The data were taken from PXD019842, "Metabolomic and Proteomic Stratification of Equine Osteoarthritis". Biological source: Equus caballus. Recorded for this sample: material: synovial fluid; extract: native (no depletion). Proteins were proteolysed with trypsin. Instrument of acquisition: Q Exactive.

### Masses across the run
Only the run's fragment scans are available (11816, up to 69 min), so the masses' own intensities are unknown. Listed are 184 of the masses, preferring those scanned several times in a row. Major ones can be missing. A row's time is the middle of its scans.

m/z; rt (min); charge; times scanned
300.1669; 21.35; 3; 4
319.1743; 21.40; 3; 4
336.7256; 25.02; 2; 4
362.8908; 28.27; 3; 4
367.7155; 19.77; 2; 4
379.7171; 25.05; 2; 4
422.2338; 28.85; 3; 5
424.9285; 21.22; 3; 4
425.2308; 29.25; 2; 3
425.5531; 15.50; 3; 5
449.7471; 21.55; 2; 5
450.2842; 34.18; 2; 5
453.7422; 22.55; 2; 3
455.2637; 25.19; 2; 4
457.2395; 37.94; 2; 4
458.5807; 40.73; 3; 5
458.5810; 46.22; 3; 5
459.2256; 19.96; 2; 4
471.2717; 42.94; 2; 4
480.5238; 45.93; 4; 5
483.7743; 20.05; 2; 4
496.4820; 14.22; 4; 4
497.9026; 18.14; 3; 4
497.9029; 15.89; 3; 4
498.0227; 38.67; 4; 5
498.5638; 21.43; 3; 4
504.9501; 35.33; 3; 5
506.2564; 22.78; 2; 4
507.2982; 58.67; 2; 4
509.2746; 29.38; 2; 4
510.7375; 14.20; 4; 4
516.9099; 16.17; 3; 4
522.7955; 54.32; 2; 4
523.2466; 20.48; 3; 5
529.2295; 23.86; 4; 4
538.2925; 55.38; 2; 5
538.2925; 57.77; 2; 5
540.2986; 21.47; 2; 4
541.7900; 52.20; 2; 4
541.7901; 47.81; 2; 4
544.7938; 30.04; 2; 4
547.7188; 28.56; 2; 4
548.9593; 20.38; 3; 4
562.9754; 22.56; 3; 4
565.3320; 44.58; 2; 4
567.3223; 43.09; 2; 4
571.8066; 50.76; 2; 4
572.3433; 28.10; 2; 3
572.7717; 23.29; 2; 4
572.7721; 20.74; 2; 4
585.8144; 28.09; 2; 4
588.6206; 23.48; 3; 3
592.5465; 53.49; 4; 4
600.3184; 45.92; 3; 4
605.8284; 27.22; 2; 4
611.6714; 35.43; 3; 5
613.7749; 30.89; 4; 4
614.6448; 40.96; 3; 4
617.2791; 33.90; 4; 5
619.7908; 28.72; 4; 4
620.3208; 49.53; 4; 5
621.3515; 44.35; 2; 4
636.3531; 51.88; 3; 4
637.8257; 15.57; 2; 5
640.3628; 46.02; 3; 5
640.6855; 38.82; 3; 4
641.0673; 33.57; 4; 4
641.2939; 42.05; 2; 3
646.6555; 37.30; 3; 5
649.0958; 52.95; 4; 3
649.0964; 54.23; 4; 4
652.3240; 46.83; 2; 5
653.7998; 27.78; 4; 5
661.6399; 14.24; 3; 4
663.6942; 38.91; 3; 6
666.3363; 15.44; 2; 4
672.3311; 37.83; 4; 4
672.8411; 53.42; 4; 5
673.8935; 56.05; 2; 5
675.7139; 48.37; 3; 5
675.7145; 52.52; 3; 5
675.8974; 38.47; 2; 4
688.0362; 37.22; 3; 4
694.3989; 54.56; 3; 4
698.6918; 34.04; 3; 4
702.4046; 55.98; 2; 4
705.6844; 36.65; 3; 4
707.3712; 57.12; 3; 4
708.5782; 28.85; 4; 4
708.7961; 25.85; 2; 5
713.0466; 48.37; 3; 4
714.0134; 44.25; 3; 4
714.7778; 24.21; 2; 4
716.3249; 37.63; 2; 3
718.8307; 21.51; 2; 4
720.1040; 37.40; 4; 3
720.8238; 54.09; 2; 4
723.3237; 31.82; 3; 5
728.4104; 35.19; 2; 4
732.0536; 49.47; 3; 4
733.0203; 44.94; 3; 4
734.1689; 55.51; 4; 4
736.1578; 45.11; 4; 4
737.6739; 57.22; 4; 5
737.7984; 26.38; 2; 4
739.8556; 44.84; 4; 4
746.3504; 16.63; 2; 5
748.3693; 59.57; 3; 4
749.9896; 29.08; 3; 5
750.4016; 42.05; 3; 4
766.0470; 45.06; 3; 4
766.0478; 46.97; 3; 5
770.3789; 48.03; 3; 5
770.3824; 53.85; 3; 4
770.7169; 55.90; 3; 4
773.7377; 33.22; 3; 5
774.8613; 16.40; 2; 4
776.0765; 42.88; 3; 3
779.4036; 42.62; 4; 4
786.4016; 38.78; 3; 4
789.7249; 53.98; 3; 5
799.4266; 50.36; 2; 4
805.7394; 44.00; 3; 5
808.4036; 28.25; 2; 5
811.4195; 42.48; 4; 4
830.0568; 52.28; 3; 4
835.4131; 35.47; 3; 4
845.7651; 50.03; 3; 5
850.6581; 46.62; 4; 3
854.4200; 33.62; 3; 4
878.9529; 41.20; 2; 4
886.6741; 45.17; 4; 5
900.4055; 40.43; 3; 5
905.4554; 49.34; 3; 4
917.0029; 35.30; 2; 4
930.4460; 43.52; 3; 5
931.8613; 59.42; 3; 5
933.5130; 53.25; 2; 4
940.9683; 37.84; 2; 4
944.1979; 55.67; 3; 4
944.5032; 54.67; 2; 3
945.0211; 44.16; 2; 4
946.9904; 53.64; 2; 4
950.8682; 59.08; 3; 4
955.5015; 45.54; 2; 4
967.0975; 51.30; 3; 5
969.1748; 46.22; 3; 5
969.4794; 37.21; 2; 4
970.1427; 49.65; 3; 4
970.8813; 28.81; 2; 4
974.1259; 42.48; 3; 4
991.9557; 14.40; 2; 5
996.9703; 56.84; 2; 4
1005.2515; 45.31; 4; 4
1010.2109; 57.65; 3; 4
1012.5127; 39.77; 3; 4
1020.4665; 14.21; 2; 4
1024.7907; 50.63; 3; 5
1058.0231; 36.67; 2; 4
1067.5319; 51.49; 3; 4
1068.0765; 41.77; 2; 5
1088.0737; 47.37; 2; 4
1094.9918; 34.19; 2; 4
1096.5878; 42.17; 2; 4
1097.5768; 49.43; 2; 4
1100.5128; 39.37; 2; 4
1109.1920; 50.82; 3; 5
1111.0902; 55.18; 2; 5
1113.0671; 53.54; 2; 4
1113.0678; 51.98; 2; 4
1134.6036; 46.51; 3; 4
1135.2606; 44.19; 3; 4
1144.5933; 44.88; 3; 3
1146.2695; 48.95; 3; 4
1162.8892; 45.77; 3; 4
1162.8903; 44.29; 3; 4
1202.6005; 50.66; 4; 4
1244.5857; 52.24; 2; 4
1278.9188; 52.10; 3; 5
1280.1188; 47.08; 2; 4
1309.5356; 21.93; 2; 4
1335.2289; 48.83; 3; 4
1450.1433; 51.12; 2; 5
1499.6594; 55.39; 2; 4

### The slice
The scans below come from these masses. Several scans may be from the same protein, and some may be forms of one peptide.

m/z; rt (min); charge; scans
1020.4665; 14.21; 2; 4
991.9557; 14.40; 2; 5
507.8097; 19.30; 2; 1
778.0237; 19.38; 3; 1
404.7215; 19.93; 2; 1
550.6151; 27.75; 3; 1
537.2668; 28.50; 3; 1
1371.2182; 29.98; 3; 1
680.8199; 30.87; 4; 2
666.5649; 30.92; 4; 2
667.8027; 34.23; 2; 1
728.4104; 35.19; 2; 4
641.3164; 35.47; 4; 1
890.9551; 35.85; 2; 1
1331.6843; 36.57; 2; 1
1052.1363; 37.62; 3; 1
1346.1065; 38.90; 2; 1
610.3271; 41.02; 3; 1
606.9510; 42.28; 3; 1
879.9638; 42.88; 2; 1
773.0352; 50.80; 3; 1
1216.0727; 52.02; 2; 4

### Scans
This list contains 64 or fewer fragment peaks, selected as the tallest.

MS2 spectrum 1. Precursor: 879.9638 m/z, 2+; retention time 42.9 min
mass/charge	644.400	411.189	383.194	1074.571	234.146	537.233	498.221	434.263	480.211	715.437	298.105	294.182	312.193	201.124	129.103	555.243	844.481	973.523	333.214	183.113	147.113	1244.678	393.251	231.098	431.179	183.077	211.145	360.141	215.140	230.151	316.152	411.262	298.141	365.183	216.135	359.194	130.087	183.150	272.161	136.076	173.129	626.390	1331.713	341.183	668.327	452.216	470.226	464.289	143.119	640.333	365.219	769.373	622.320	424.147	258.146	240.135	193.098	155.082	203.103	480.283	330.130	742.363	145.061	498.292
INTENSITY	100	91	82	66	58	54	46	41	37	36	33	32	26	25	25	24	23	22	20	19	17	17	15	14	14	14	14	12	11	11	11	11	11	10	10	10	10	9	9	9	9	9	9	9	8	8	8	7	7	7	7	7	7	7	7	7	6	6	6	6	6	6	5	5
Peptide: QADLSGITEEAPLTVSK
Match confidence: high
Source protein: a variant or close relative of Serpin family A member 1 (SERPINA1, A0A5F5PRE7)
Peak assignments: 147.113 y1 | 234.146 y2 | 333.214 y3 | 434.263 y4 | 644.400 y6 | 715.437 y7 | 844.481 y8 | 973.523 y9 | 1074.571 y10 | 1244.678 y12 | 1331.713 y13 | 129.103 y1-H2O | 130.087 y1-NH3 | 216.135 y2-H2O | 626.390 y6-H2O | 183.077 b2-NH3 | 298.105 b3-NH3 | 411.189 b4-NH3 | 498.221 b5-NH3 | 555.243 b6-NH3 | 668.327 b7-NH3 | 769.373 b8-NH3 | 145.061 internal SG | 173.129 internal LS-CO | 183.113 internal LS-H2O | 183.150 internal PL-CO | 201.124 internal LS | 203.103 internal TE-CO | 211.145 internal PL | 215.140 internal IT | 231.098 internal TE | 240.135 internal LSG-H2O | 258.146 internal LSG | 272.161 internal GIT | 294.182 internal PLT-H2O | 298.141 internal EAP | 312.193 internal PLT | 316.152 internal DLS | 330.130 internal EEA | 359.194 internal SGIT | 360.141 internal TEE | 411.262 internal PLTV | 431.179 internal TEEA | 498.292 internal PLTVS

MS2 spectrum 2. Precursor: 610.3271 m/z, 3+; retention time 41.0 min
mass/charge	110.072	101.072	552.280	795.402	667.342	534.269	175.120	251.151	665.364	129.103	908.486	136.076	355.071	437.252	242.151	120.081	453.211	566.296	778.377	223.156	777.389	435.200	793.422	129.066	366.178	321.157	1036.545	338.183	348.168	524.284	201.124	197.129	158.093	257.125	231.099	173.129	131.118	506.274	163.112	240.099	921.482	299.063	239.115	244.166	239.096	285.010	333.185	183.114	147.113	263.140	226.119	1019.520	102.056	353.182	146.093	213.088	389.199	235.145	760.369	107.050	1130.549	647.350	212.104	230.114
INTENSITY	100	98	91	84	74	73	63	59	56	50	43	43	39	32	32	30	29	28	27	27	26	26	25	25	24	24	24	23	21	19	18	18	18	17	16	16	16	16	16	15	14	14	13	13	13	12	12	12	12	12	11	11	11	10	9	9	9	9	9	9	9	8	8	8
Peptide: HLDSVLQQLQTEVYR
Match confidence: high
Source protein: Insulin-like growth factor-binding protein 6 (IGFBP6, A0A9L0RQ35)
Peak assignments: 175.120 y1 | 338.183 y2 | 437.252 y3 | 566.296 y4 | 667.342 y5 | 795.402 y6 | 908.486 y7 | 1036.545 y8 | 251.151 b2 | 366.178 b3 | 453.211 b4 | 552.280 b5 | 665.364 b6 | 333.185 b6(2+) | 793.422 b7 | 921.482 b8 | 158.093 y1-NH3 | 321.157 y2-NH3 | 777.389 y6-H2O | 778.377 y6-NH3 | 389.199 y6-H2O(2+) | 1019.520 y8-NH3 | 348.168 b3-H2O | 435.200 b4-H2O | 534.269 b5-H2O | 647.350 b6-H2O | 223.156 a2 | 524.284 a5 | 212.104 internal QT-H2O | 213.088 internal TE-H2O | 230.114 internal QT | 231.099 internal TE | 235.145 internal VY-CO | 242.151 internal LQ | 257.125 internal QQ | 263.140 internal VY | 101.072 immonium Q | 102.056 immonium E | 110.072 immonium H | 136.076 immonium Y

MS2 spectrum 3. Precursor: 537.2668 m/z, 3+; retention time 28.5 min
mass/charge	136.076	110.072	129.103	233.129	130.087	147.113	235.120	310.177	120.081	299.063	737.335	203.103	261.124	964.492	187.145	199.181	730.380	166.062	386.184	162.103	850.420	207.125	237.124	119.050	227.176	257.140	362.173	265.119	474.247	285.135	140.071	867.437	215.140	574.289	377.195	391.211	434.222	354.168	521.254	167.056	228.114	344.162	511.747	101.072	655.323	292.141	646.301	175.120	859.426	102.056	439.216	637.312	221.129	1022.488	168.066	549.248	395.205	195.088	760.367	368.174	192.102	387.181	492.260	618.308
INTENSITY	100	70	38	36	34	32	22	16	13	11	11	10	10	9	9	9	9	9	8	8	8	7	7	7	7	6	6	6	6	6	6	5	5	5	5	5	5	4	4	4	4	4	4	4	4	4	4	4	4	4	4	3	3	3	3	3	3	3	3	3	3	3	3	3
Peptide: PYTFHPHGVTYYK
Match confidence: high
Source protein: Ceruloplasmin (CP, F6PQ46)
Peak assignments: 147.113 y1 | 310.177 y2 | 237.124 y3(2+) | 574.289 y4 | 730.380 y6 | 867.437 y7 | 434.222 y7(2+) | 964.492 y8 | 261.124 b2 | 362.173 b3 | 646.301 b5 | 129.103 y1-H2O | 130.087 y1-NH3 | 850.420 y7-NH3 | 344.162 b3-H2O | 233.129 a2 | 618.308 a5 | 195.088 internal HG | 207.125 internal HP-CO | 235.120 internal HP | 257.140 internal FH-CO | 265.119 internal YT | 285.135 internal FH | 292.141 internal PHG | 368.174 internal TFH-H2O | 386.184 internal TFH | 391.211 internal PHGV | 395.205 internal HGVT | 492.260 internal PHGVT | 549.248 internal YTFH | 655.323 internal PHGVTY | 110.072 immonium H | 120.081 immonium F | 136.076 immonium Y

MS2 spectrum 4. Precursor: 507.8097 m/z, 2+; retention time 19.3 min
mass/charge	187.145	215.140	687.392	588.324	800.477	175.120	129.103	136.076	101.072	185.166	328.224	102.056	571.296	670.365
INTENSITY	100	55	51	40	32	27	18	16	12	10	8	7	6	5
Peptide: TIIDQRIR
Match confidence: fairly high
Source protein: T-complex 11 (F7E3N7)
Peak assignments: 175.120 y1 | 687.392 y5 | 800.477 y6 | 215.140 b2 | 328.224 b3 | 670.365 y5-NH3 | 187.145 a2 | 101.072 immonium Q

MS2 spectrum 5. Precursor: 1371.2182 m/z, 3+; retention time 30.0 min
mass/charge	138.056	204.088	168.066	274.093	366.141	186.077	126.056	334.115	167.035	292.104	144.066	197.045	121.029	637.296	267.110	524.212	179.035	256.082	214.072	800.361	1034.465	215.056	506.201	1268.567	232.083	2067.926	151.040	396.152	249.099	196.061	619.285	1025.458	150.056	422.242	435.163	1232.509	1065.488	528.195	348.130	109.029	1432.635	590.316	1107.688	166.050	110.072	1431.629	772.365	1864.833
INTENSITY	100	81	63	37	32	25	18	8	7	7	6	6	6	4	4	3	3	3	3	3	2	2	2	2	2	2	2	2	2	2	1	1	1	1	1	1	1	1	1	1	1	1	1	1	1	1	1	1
Peptide: EHEGAIYPDN[Glycan:HexNAc5Hex4NeuAc2]TTDFQK picked at isotope +1
Match confidence: fairly high
Source protein: Ceruloplasmin (CP, F6PQ46)
Peak assignments: 422.242 y3 | 1065.488 y9 | 267.110 b2 | 396.152 b3 | 524.212 b5 | 637.296 b6 | 800.361 b7 | 249.099 b2-H2O | 435.163 b4-H2O | 506.201 b5-H2O | 619.285 b6-H2O | 772.365 a7 | 138.056 HexNAc fragment oxonium | 144.066 HexNAc fragment oxonium | 168.066 HexNAc-2H2O oxonium | 186.077 HexNAc-H2O oxonium | 204.088 HexNAc oxonium | 274.093 NeuAc-H2O oxonium | 292.104 NeuAc oxonium | 366.141 HexHexNAc oxonium | 528.195 Hex2HexNAc oxonium | 1034.465 Y1(2+) | 1864.833 Y0 | 2067.926 Y1 | 110.072 immonium H

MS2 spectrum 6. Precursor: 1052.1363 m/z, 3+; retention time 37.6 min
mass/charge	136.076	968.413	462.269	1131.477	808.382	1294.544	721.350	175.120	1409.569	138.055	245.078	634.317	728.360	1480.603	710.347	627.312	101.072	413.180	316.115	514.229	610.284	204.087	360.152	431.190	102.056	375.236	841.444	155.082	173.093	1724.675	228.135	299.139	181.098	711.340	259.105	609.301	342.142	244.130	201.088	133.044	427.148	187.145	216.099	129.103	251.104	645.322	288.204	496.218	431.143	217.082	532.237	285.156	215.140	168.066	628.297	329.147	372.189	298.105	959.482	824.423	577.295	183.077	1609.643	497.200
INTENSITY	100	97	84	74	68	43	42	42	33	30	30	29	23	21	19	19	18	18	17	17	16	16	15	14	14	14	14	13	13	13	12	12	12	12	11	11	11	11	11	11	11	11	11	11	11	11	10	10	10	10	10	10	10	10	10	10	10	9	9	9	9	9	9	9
Peptide: SGNTATLTISGVQAEDEADYYC[Carbamidomethyl]SSGDSSLR
Match confidence: medium
Peak assignments: 175.120 y1 | 288.204 y2 | 375.236 y3 | 462.269 y4 | 577.295 y5 | 634.317 y6 | 721.350 y7 | 808.382 y8 | 968.413 y9 | 1131.477 y10 | 1294.544 y11 | 1409.569 y12 | 1480.603 y13 | 1609.643 y14 | 1724.675 y15 | 259.105 b3 | 360.152 b4 | 431.190 b5 | 532.237 b6 | 645.322 b7 | 342.142 b4-H2O | 413.180 b5-H2O | 514.229 b6-H2O | 627.312 b7-H2O | 628.297 b7-NH3 | 728.360 b8-H2O | 841.444 b9-H2O | 155.082 internal TA-H2O | 173.093 internal TA | 183.077 internal AE-H2O | 187.145 internal TL-CO | 201.088 internal AE | 215.140 internal TL | 216.099 internal NT | 217.082 internal ED-CO | 228.135 internal VQ | 244.130 internal SGV | 245.078 internal ED | 285.156 internal GVQ | 298.105 internal AED-H2O | 316.115 internal AED | 329.147 internal QAE | 372.189 internal SGVQ | 431.143 internal DEAD | 101.072 immonium Q | 102.056 immonium E | 133.044 immonium C(cam) | 136.076 immonium Y

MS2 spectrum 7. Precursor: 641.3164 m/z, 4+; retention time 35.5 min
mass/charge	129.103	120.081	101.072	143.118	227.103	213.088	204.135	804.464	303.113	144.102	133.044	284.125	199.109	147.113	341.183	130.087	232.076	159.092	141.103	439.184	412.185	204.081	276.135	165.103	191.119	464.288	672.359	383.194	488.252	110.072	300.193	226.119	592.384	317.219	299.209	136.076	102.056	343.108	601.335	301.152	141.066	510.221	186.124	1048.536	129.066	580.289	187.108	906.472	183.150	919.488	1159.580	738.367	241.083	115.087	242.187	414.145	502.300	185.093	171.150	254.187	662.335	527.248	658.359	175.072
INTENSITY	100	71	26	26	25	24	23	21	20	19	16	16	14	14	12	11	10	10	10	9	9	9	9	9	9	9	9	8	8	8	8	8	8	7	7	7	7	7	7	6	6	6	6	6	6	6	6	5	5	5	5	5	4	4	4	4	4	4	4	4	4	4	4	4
Peptide: LK[Carboxymethyl]PEPDAQC[Carbamidomethyl]AAFQEDPDKFLGK
Match confidence: very low
Source protein: Albumin (ALB, P35747), if the peptide is right
Peak assignments: 147.113 y1 | 204.135 y2 | 317.219 y3 | 464.288 y4 | 592.384 y5 | 804.464 y7 | 919.488 y8 | 1048.536 y9 | 662.335 y11(2+) | 300.193 b2 | 738.367 b6 | 129.103 y1-H2O | 130.087 y1-NH3 | 186.124 y2-H2O | 187.108 y2-NH3 | 299.209 y3-H2O | 580.289 y10-NH3(2+) | 284.125 internal PDA | 303.113 internal C[Carbamidomethyl]AA | 341.183 internal PDK | 412.185 internal PDAQ | 439.184 internal PEPD | 488.252 internal PDKF | 510.221 internal PEPDA | 601.335 internal PDKFL | 658.359 internal PDKFLG | 101.072 immonium Q | 102.056 immonium E | 120.081 immonium F | 133.044 immonium C(cam)

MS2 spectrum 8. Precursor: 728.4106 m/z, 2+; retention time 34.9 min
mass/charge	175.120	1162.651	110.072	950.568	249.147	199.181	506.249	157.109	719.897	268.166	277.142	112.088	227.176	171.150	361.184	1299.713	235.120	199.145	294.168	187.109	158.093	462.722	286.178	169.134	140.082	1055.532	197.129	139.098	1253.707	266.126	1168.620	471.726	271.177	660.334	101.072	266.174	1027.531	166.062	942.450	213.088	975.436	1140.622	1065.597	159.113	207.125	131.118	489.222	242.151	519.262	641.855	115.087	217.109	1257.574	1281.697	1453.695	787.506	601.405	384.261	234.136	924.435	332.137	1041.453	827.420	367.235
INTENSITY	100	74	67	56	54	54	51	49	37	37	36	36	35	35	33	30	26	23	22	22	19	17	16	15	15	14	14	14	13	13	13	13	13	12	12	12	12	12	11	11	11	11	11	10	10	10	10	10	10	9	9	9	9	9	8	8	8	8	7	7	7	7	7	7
Peptide: RHPDYSVSLLLR
Match confidence: high
Source protein: Albumin (ALB, P35747)
Peak assignments: 175.120 y1 | 601.405 y5 | 787.506 y7 | 950.568 y8 | 1065.597 y9 | 1162.651 y10 | 1299.713 y11 | 294.168 b2 | 506.249 b4 | 942.450 b8 | 471.726 b8(2+) | 1055.532 b9 | 1168.620 b10 | 1281.697 b11 | 157.109 y1-H2O | 158.093 y1-NH3 | 271.177 y2-NH3 | 384.261 y3-NH3 | 277.142 b2-NH3 | 489.222 b4-NH3 | 924.435 b8-H2O | 462.722 b8-H2O(2+) | 519.262 b9-H2O(2+) | 266.174 a2 | 1027.531 a9 | 1140.622 a10 | 1253.707 a11 | 719.897 parent-NH3(2+) | 159.113 internal SV-CO | 187.109 internal SV | 199.181 internal LL-CO | 207.125 internal HP-CO | 213.088 internal PD | 227.176 internal LL | 235.120 internal HP | 110.072 immonium H | 112.088 immonium R-NH3

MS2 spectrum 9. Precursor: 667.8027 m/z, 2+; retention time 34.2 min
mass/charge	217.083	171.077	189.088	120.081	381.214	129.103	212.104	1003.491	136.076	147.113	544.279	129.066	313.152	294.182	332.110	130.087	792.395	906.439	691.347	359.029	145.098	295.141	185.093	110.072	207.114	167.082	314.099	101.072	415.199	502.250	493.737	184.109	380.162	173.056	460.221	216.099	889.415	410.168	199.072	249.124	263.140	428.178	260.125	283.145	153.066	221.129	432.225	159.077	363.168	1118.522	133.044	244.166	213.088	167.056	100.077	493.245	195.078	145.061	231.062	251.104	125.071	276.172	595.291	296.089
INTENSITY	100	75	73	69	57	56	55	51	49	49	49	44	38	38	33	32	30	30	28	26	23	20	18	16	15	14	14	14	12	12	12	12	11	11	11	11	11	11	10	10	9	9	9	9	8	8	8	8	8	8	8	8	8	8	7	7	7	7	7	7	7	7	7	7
Peptide: TDDPNTFYSFK
Match confidence: high
Source protein: Thiol proteinase inhibitor (KNG1, A0A5F5PUE2)
Peak assignments: 147.113 y1 | 294.182 y2 | 381.214 y3 | 544.279 y4 | 691.347 y5 | 792.395 y6 | 906.439 y7 | 1003.491 y8 | 502.250 y8(2+) | 1118.522 y9 | 217.083 b2 | 332.110 b3 | 129.103 y1-H2O | 130.087 y1-NH3 | 276.172 y2-H2O | 889.415 y7-NH3 | 493.245 y8-H2O(2+) | 493.737 y8-NH3(2+) | 199.072 b2-H2O | 314.099 b3-H2O | 189.088 a2 | 184.109 internal PN-CO | 185.093 internal DP-CO | 212.104 internal PN | 213.088 internal DP | 216.099 internal NT | 221.129 internal TF-CO | 231.062 internal DD | 249.124 internal TF | 251.104 internal YS | 295.141 internal PNT-H2O | 313.152 internal PNT | 363.168 internal NTF | 428.178 internal DPNT | 460.221 internal PNTF | 120.081 immonium F | 136.076 immonium Y

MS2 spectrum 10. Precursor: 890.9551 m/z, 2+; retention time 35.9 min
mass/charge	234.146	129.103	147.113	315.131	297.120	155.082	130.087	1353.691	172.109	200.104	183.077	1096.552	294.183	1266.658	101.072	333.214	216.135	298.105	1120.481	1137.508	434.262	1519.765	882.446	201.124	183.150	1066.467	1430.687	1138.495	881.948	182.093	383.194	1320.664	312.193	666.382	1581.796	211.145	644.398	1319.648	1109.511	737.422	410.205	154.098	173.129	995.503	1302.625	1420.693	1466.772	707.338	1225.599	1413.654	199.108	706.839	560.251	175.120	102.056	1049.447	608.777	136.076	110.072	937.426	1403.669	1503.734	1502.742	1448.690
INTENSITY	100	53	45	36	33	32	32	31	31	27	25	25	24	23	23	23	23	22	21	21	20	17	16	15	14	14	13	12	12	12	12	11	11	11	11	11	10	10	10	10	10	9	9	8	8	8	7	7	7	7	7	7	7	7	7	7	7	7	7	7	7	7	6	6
Against scan 1, the neutral mass is about 21.98 Da heavier. Shared peaks include scan 1's y1, y2, y3, y4 and y6. Shifted by that mass: scan 1's y9 to 995.503, y10 to 1096.552, y12 to 1266.658, y13 to 1353.691.
Peptide: QADLSGITEEAPLTVSK plus a sodium ion in place of a proton (+21.982 Da), site not determined
Match confidence: fairly high
Source protein: a variant or close relative of Serpin family A member 1 (SERPINA1, A0A5F5PRE7)
Peak assignments: 147.113 y1 | 234.146 y2 | 333.214 y3 | 434.262 y4 | 644.398 y6 | 995.503 y9 | 1096.552 y10 | 1266.658 y12 | 1353.691 y13 | 1466.772 y14 | 1581.796 y15 | 200.104 b2 | 315.131 b3 | 937.426 b9 | 1066.467 b10 | 1137.508 b11 | 1448.690 b14 | 129.103 y1-H2O | 130.087 y1-NH3 | 216.135 y2-H2O | 182.093 b2-H2O | 183.077 b2-NH3 | 297.120 b3-H2O | 298.105 b3-NH3 | 410.205 b4-H2O | 1049.447 b10-NH3 | 1120.481 b11-NH3 | 1430.687 b14-H2O | 101.072 a1 | 172.109 a2 | 1109.511 a11 | 1420.693 a14 | 881.948 parent-H2O(2+) | 882.446 parent-NH3(2+) | 173.129 internal LS-CO | 183.150 internal PL-CO | 201.124 internal LS | 211.145 internal PL | 294.183 internal PLT-H2O | 312.193 internal PLT | 102.056 immonium E

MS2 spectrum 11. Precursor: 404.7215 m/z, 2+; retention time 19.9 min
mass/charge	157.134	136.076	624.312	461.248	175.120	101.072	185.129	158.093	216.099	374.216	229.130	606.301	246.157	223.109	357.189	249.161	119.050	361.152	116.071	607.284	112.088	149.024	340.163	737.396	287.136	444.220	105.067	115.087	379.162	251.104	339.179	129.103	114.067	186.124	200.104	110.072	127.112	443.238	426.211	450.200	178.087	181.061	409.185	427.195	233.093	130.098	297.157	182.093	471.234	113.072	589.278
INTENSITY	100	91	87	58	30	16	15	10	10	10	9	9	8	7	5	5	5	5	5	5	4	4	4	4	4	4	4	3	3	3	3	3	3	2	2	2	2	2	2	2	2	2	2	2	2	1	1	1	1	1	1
Peptide: ALYSQAR
Match confidence: high
Source protein: Inter-alpha-trypsin inhibitor heavy chain 2 (ITIH2, F7DAF6)
Peak assignments: 175.120 y1 | 246.157 y2 | 374.216 y3 | 461.248 y4 | 624.312 y5 | 737.396 y6 | 185.129 b2 | 158.093 y1-NH3 | 229.130 y2-NH3 | 357.189 y3-NH3 | 443.238 y4-H2O | 444.220 y4-NH3 | 606.301 y5-H2O | 607.284 y5-NH3 | 157.134 a2 | 200.104 internal QA | 216.099 internal SQ | 223.109 internal YS-CO | 233.093 internal YS-H2O | 251.104 internal YS | 287.136 internal SQA | 361.152 internal YSQ-H2O | 379.162 internal YSQ | 450.200 internal YSQA | 101.072 immonium Q | 112.088 immonium R-NH3 | 136.076 immonium Y

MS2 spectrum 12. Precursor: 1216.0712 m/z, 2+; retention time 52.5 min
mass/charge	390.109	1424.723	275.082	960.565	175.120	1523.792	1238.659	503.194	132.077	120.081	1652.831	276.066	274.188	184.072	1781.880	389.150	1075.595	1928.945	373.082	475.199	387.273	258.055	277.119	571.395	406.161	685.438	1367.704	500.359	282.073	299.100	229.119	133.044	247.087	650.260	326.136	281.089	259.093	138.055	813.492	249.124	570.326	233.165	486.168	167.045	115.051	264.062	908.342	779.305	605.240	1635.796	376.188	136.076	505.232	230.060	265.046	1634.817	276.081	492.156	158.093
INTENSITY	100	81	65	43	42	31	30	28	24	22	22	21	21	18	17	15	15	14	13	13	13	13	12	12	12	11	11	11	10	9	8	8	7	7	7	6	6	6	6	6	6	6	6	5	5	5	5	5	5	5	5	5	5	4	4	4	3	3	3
Peptide: NC[Carbamidomethyl]DLFEEVGEYDFQNALIVR
Match confidence: high
Source protein: Albumin (ALB, P35747)
Peak assignments: 175.120 y1 | 274.188 y2 | 387.273 y3 | 500.359 y4 | 571.395 y5 | 685.438 y6 | 813.492 y7 | 960.565 y8 | 1075.595 y9 | 1238.659 y10 | 1367.704 y11 | 1424.723 y12 | 1523.792 y13 | 1652.831 y14 | 1781.880 y15 | 1928.945 y16 | 275.082 b2 | 390.109 b3 | 503.194 b4 | 650.260 b5 | 779.305 b6 | 908.342 b7 | 158.093 y1-NH3 | 1634.817 y14-H2O | 1635.796 y14-NH3 | 258.055 b2-NH3 | 373.082 b3-NH3 | 486.168 b4-NH3 | 247.087 a2 | 475.199 a4 | 229.119 internal DL | 249.124 internal FE-CO | 259.093 internal EE | 276.066 internal C[Carbamidomethyl]D | 277.119 internal FE | 376.188 internal DLF | 389.150 internal C[Carbamidomethyl]DL | 406.161 internal FEE | 505.232 internal DLFE | 120.081 immonium F | 133.044 immonium C(cam) | 136.076 immonium Y

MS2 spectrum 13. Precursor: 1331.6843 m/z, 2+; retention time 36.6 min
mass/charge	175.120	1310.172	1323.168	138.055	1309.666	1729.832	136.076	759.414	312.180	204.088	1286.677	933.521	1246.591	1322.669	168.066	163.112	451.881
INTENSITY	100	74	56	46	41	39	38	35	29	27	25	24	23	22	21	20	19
Peptide: LTYGQTLRPIC[Carbamidomethyl]LPC[Carbamidomethyl]TEGTNQALR
Match confidence: low
Source protein: Complement factor B (CFB, A0A3Q2IDD2), if the peptide is right
Peak assignments: 175.120 y1 | 759.414 y7 | 1246.591 y11 | 1729.832 y15 | 933.521 b8 | 1322.669 parent-H2O(2+) | 1323.168 parent-NH3(2+) | 136.076 immonium Y

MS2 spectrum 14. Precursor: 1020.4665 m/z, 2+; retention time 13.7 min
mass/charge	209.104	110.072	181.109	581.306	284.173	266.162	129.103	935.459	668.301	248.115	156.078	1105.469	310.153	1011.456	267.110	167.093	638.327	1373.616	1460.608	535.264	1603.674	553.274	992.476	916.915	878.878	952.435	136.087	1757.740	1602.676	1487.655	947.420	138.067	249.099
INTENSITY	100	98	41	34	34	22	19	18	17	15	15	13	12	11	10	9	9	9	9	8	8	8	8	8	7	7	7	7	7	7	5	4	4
Peptide: HATKDDNEH[Carbamidomethyl]PQEPAEHK
Match confidence: low
Alternative assignments: HATKDDNE[Carbamidomethyl]HPQEPAEHK - very low
The doubt is over which residue is modified.
Source protein: Serpin family A member 1 (SERPINA1, A0A5F5PRE7), if the peptide is right
Peak assignments, assuming the first: 284.173 y2 | 581.306 y5 | 935.459 y8 | 1487.655 y12 | 1602.676 y13 | 209.104 b2 | 310.153 b3 | 553.274 b5 | 668.301 b6 | 1105.469 b9 | 878.878 b15(2+) | 947.420 b16(2+) | 129.103 y1-H2O | 266.162 y2-H2O | 535.264 b5-H2O | 181.109 a2 | 1011.456 parent-H2O(2+) | 249.099 internal EH-H2O | 267.110 internal EH | 110.072 immonium H | 1603.674 y13 iso1

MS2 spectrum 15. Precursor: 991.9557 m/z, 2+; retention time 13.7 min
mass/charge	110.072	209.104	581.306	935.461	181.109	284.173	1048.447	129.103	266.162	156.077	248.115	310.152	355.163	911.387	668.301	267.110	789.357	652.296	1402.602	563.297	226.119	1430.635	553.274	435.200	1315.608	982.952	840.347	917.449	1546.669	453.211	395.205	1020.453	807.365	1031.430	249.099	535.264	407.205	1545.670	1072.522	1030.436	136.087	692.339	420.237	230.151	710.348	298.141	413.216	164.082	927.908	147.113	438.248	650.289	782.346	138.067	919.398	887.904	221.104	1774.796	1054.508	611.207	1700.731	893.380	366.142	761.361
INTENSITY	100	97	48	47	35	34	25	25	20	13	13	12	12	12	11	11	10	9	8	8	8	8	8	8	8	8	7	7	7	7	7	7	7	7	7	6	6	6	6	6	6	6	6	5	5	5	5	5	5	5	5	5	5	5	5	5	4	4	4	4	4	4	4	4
Peptide: HATKDDNEHPQEPAEHK
Match confidence: high
Source protein: Serpin family A member 1 (SERPINA1, A0A5F5PRE7)
Peak assignments: 147.113 y1 | 284.173 y2 | 413.216 y3 | 581.306 y5 | 710.348 y6 | 935.461 y8 | 1072.522 y9 | 1315.608 y11 | 1430.635 y12 | 1545.670 y13 | 1774.796 y15 | 887.904 y15(2+) | 209.104 b2 | 310.152 b3 | 438.248 b4 | 553.274 b5 | 668.301 b6 | 782.346 b7 | 911.387 b8 | 1048.447 b9 | 1402.602 b12 | 129.103 y1-H2O | 266.162 y2-H2O | 395.205 y3-H2O | 563.297 y5-H2O | 692.339 y6-H2O | 917.449 y8-H2O | 1054.508 y9-H2O | 420.237 b4-H2O | 535.264 b5-H2O | 650.289 b6-H2O | 893.380 b8-H2O | 1030.436 b9-H2O | 1031.430 b9-NH3 | 181.109 a2 | 1020.453 a9 | 982.952 parent-H2O(2+) | 226.119 internal PQ | 230.151 internal TK | 249.099 internal EH-H2O | 267.110 internal EH | 298.141 internal EPA | 355.163 internal PQE | 435.200 internal PAEH | 652.296 internal PQEPAE | 110.072 immonium H | 1546.669 y13 iso1

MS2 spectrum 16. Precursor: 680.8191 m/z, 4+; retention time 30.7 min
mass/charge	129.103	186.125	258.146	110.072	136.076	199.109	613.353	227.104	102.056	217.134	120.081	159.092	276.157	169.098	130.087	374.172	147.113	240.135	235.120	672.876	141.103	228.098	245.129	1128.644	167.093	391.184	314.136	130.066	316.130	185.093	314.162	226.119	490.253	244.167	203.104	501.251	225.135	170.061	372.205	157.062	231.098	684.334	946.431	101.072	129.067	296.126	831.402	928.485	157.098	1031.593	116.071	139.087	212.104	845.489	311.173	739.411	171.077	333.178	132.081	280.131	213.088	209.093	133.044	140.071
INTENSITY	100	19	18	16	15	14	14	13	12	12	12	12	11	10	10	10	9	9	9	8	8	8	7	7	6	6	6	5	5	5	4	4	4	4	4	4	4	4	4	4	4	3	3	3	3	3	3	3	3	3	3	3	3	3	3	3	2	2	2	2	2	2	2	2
Peptide: GKWEKPFEPESTTEQDFH[Carbamidomethyl]VDEK
Match confidence: low
Source protein: Serpin family A member 1 (SERPINA1, A0A5F5PRE7), if the peptide is right
Peak assignments: 147.113 y1 | 276.157 y2 | 391.184 y3 | 490.253 y4 | 684.334 y5 | 831.402 y6 | 946.431 y7 | 186.125 b2 | 372.205 b3 | 501.251 b4 | 129.103 y1-H2O | 130.087 y1-NH3 | 258.146 y2-H2O | 169.098 b2-NH3 | 296.126 internal PES-H2O | 314.136 internal PES | 374.172 internal PFE | 101.072 immonium Q | 102.056 immonium E | 110.072 immonium H | 120.081 immonium F | 159.092 immonium W

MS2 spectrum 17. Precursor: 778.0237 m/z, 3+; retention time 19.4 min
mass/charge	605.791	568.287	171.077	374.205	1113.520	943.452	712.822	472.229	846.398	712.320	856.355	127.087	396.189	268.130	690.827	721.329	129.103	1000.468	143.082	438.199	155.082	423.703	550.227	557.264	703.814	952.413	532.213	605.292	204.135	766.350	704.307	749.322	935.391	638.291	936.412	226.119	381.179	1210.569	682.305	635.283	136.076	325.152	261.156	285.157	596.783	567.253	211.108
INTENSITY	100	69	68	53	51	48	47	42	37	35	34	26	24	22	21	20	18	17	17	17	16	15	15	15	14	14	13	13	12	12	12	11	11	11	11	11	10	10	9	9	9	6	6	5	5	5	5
Peptide: GEP[Oxidation]GPQGNAGAP[Oxidation]GPP[Oxidation]GPP[Oxidation]GASGSP[Oxidation]GGK
Match confidence: very low
Source protein: Collagen type III alpha 1 chain (COL3A1, A0A9L0T3T3), if the peptide is right
Peak assignments: 204.135 y2 | 261.156 y3 | 374.205 y4 | 605.292 y7 | 846.398 y10 | 423.703 y10(2+) | 943.452 y11 | 472.229 y11(2+) | 1000.468 y12 | 1113.520 y13 | 557.264 y13(2+) | 1210.569 y14 | 605.791 y14(2+) | 690.827 y16(2+) | 952.413 b11 | 129.103 y1-H2O | 596.783 y14-H2O(2+) | 682.305 y16-NH3(2+) | 935.391 b11-NH3 | 127.087 internal GP-CO | 143.082 internal P[Oxidation]G-CO | 155.082 internal GP | 171.077 internal P[Oxidation]G | 211.108 internal PP[Oxidation] | 226.119 internal PQ | 268.130 internal P[Oxidation]GP | 325.152 internal GPP[Oxidation]G | 381.179 internal P[Oxidation]GPP[Oxidation] | 396.189 internal P[Oxidation]GPQ | 438.199 internal P[Oxidation]GPP[Oxidation]G | 567.253 internal P[Oxidation]GPQGN

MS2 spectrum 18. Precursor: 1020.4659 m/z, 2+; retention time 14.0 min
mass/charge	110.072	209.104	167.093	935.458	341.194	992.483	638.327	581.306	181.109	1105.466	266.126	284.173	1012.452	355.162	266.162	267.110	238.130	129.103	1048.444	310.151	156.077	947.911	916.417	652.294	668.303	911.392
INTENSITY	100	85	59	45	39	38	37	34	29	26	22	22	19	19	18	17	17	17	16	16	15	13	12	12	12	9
Peptide: HATKDDNEHPQEPAE[Carbamidomethyl]HK
Match confidence: very low
Alternative assignments: HATKDDNEH[Carbamidomethyl]PQEPAEHK - very low; HATKDDNEHPQEPAEH[Carbamidomethyl]K - very low
The doubt is over which residue is modified.
Source protein: Serpin family A member 1 (SERPINA1, A0A5F5PRE7), if the peptide is right
Peak assignments, assuming the first: 284.173 y2 | 638.327 y5 | 992.483 y8 | 916.417 y15(2+) | 209.104 b2 | 310.151 b3 | 668.303 b6 | 911.392 b8 | 1048.444 b9 | 129.103 y1-H2O | 266.162 y2-H2O | 181.109 a2 | 267.110 internal EH | 355.162 internal PQE | 110.072 immonium H

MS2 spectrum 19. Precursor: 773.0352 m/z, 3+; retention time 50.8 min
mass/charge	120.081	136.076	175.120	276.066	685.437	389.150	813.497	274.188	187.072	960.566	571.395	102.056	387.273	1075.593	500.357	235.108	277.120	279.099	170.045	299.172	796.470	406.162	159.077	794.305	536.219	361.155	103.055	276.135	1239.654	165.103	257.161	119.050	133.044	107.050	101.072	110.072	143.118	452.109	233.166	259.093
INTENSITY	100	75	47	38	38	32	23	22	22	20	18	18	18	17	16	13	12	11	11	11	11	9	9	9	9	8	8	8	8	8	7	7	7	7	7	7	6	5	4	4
Relative to scan 12, the neutral mass is about 114.04 Da lighter. Shared peaks include scan 12's y2, y3, y4, y5, y6, y7, y8 and y9. Shifted by that mass: scan 12's b3 to 276.066 (b2 here), b4 to 389.150 (b3 here), b5 to 536.219 (b4 here), b7 to 794.305 (b6 here).
Peptide: C[Carbamidomethyl]DLFEEVGEYDFQNALIVR
Match confidence: high
Source protein: Albumin (ALB, P35747)
Peak assignments: 175.120 y1 | 274.188 y2 | 387.273 y3 | 500.357 y4 | 571.395 y5 | 685.437 y6 | 813.497 y7 | 960.566 y8 | 1075.593 y9 | 276.066 b2 | 389.150 b3 | 536.219 b4 | 794.305 b6 | 257.161 y2-NH3 | 796.470 y7-NH3 | 133.044 a1 | 361.155 a3 | 159.077 internal GE-CO | 187.072 internal GE | 259.093 internal EE | 276.135 internal FQ | 277.120 internal FE | 279.099 internal YD | 299.172 internal NAL | 406.162 internal FEE | 101.072 immonium Q | 102.056 immonium E | 120.081 immonium F | 136.076 immonium Y

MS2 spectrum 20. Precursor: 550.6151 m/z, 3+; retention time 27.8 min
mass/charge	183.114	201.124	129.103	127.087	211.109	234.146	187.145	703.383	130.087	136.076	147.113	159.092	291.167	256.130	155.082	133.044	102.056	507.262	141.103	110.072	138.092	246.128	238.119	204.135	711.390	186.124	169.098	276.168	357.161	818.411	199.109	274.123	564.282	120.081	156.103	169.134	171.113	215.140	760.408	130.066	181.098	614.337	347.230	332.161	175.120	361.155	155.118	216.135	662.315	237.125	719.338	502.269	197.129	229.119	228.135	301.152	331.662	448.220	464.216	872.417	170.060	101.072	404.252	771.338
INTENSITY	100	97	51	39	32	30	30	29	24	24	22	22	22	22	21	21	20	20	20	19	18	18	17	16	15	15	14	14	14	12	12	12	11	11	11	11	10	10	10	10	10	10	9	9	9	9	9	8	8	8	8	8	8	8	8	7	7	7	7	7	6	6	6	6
Peptide: EVGPTYK[Carbamidomethyl]DPVC[Carbamidomethyl]LSK
Match confidence: medium
Source protein: Ceruloplasmin (CP, F6PQ46), if the peptide is right
Peak assignments: 147.113 y1 | 234.146 y2 | 347.230 y3 | 507.262 y4 | 703.383 y6 | 818.411 y7 | 502.269 y8(2+) | 229.119 b2 | 129.103 y1-H2O | 130.087 y1-NH3 | 216.135 y2-H2O | 211.109 b2-H2O | 102.056 a1 | 201.124 a2 | 238.119 internal GPT-H2O | 256.130 internal GPT | 357.161 internal PVC[Carbamidomethyl] | 361.155 internal C[Carbamidomethyl]LS | 464.216 internal YK[Carbamidomethyl]D | 662.315 internal PTYK[Carbamidomethyl]D | 133.044 immonium C(cam) | 136.076 immonium Y

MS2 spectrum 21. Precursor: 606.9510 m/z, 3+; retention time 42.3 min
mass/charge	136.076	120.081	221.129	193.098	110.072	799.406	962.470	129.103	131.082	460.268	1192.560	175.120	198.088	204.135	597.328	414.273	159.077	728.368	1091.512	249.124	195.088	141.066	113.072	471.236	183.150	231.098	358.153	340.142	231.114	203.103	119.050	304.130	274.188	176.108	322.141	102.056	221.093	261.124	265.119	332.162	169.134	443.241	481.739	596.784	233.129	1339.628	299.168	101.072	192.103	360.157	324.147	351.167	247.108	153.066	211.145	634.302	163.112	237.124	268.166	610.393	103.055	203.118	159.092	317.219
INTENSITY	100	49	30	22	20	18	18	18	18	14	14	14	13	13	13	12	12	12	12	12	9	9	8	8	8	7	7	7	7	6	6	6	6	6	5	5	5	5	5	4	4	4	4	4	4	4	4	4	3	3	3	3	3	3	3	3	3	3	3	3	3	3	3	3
Peptide: ASGYTFTEYAMHWVR
Match confidence: high
Source protein: Ig-like domain-containing protein (A0A3Q2H306)
Peak assignments: 175.120 y1 | 274.188 y2 | 460.268 y3 | 597.328 y4 | 299.168 y4(2+) | 728.368 y5 | 799.406 y6 | 962.470 y7 | 481.739 y7(2+) | 1091.512 y8 | 1192.560 y9 | 596.784 y9(2+) | 1339.628 y10 | 159.077 b2 | 443.241 y3-NH3 | 141.066 b2-H2O | 198.088 b3-H2O | 131.082 a2 | 193.098 internal GY-CO | 203.103 internal TE-CO | 221.093 internal GY | 221.129 internal TF-CO | 231.098 internal TE | 231.114 internal TF-H2O | 237.124 internal YT-CO | 247.108 internal YT-H2O | 249.124 internal TF | 265.119 internal YT | 304.130 internal GYT-H2O | 322.141 internal GYT | 324.147 internal HW | 340.142 internal AMH | 102.056 immonium E | 110.072 immonium H | 120.081 immonium F | 136.076 immonium Y | 159.092 immonium W

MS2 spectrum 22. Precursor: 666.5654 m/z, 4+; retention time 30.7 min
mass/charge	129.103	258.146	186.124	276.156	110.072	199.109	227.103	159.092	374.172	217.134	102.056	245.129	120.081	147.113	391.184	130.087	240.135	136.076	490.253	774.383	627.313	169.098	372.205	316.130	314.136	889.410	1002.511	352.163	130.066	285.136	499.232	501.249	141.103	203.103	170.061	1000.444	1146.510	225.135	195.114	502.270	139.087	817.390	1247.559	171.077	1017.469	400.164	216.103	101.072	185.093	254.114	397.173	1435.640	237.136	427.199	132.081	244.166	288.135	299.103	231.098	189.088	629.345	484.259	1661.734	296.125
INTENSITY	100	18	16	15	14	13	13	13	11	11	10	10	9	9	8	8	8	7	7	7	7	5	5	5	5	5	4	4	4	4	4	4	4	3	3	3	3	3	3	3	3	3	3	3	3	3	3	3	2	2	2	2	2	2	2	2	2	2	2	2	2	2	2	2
Peptide: GKWEKPFEPESTTEQDFHVDEK
Match confidence: high
Source protein: Serpin family A member 1 (SERPINA1, A0A5F5PRE7)
Peak assignments: 147.113 y1 | 276.156 y2 | 391.184 y3 | 490.253 y4 | 627.313 y5 | 774.383 y6 | 889.410 y7 | 1017.469 y8 | 1146.510 y9 | 1247.559 y10 | 1435.640 y12 | 1661.734 y14 | 186.124 b2 | 372.205 b3 | 501.249 b4 | 629.345 b5 | 1002.511 b8 | 129.103 y1-H2O | 130.087 y1-NH3 | 258.146 y2-H2O | 1000.444 y8-NH3 | 169.098 b2-NH3 | 296.125 internal PES-H2O | 314.136 internal PES | 352.163 internal HVD | 374.172 internal PFE | 400.164 internal DFH | 499.232 internal DFHV | 502.270 internal EKPF | 101.072 immonium Q | 102.056 immonium E | 110.072 immonium H | 120.081 immonium F | 159.092 immonium W

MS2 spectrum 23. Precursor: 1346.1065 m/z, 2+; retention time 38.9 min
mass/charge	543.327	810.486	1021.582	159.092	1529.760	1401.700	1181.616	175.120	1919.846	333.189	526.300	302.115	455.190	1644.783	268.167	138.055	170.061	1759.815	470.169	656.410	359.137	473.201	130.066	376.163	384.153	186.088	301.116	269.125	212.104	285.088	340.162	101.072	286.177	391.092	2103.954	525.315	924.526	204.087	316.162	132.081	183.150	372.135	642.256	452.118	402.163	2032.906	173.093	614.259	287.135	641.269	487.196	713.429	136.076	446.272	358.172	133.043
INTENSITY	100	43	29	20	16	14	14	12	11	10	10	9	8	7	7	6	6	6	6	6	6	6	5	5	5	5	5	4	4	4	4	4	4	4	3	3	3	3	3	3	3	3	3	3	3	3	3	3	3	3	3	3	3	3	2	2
Peptide: WDGQTAIC[Carbamidomethyl]DDGAGYC[Carbamidomethyl]PNPGIPLGTR
Match confidence: high
Source protein: Complement factor B (CFB, A0A3Q2IDD2)
Peak assignments: 175.120 y1 | 333.189 y3 | 446.272 y4 | 543.327 y5 | 656.410 y6 | 713.429 y7 | 810.486 y8 | 924.526 y9 | 1021.582 y10 | 1181.616 y11 | 1401.700 y13 | 1529.760 y15 | 1644.783 y16 | 1759.815 y17 | 1919.846 y18 | 2103.954 y20 | 302.115 b2 | 359.137 b3 | 487.196 b4 | 316.162 y3-NH3 | 525.315 y5-H2O | 526.300 y5-NH3 | 470.169 b4-NH3 | 641.269 b6-H2O | 642.256 b6-NH3 | 173.093 internal TA | 186.088 internal GQ | 212.104 internal PN | 268.167 internal PGI | 269.125 internal NPG | 286.177 internal TAI | 287.135 internal GQT | 301.116 internal DGQ | 358.172 internal GQTA | 372.135 internal C[Carbamidomethyl]PN | 391.092 internal C[Carbamidomethyl]DD | 402.163 internal DGQT | 101.072 immonium Q | 133.043 immonium C(cam) | 136.076 immonium Y | 159.092 immonium W

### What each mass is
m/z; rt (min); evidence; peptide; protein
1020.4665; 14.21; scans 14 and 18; HATKDDNEH[Carbamidomethyl]PQEPAEHK (uncertain); SERPINA1, if the peptide is right
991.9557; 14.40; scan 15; HATKDDNEHPQEPAEHK; SERPINA1
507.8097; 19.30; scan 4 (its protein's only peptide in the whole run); TIIDQRIR; T-complex 11 (F7E3N7) (rests on one peptide)
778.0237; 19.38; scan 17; GEP[Oxidation]GPQGNAGAP[Oxidation]GPP[Oxidation]GPP[Oxidation]GASGSP[Oxidation]GGK (only a guess); COL3A1, if the peptide is right
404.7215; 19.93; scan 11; ALYSQAR; ITIH2
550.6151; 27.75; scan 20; EVGPTYK[Carbamidomethyl]DPVC[Carbamidomethyl]LSK (uncertain); Ceruloplasmin (F6PQ46), if the peptide is right
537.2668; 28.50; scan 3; PYTFHPHGVTYYK; Ceruloplasmin (F6PQ46)
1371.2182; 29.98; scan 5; EHEGAIYPDN[Glycan:HexNAc5Hex4NeuAc2]TTDFQK picked at isotope +1; Ceruloplasmin (F6PQ46)
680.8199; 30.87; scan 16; GKWEKPFEPESTTEQDFH[Carbamidomethyl]VDEK (only a guess); SERPINA1, if the peptide is right
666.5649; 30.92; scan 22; GKWEKPFEPESTTEQDFHVDEK; SERPINA1
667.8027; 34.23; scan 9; TDDPNTFYSFK; KNG1
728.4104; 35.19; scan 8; RHPDYSVSLLLR; ALB
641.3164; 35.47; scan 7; LK[Carboxymethyl]PEPDAQC[Carbamidomethyl]AAFQEDPDKFLGK (only a guess); ALB, if the peptide is right
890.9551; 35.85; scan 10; QADLSGITEEAPLTVSK with a sodium ion in place of a proton (+21.982 Da); the site is not settled; a variant or close relative of SERPINA1
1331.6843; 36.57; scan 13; LTYGQTLRPIC[Carbamidomethyl]LPC[Carbamidomethyl]TEGTNQALR (uncertain); CFB, if the peptide is right
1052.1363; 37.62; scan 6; SGNTATLTISGVQAEDEADYYC[Carbamidomethyl]SSGDSSLR (uncertain); -
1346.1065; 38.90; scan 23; WDGQTAIC[Carbamidomethyl]DDGAGYC[Carbamidomethyl]PNPGIPLGTR; CFB
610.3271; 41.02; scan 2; HLDSVLQQLQTEVYR; IGFBP6
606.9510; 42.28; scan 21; ASGYTFTEYAMHWVR; Ig-like domain-containing protein (A0A3Q2H306)
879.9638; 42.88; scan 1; QADLSGITEEAPLTVSK; a variant or close relative of SERPINA1
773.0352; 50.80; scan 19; C[Carbamidomethyl]DLFEEVGEYDFQNALIVR; ALB
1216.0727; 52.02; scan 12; NC[Carbamidomethyl]DLFEEVGEYDFQNALIVR; ALB

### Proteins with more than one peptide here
- Scans 1, 10, 15 and 22: 3 peptides of Serpin family A member 1 (SERPINA1, A0A5F5PRE7) or of its close relatives. Scans 14, 16 and 18 may belong here too.
- Scans 3 and 5: 2 peptides of Ceruloplasmin (CP, F6PQ46). These scans cover residues 115-143 of its 1066 residues. Scan 20 may belong here too.
- Scans 8, 12 and 19: 3 peptides of Albumin (ALB, P35747). These scans cover residues 360-371 and 414-433 of its 607 residues. Scan 7 may belong here too.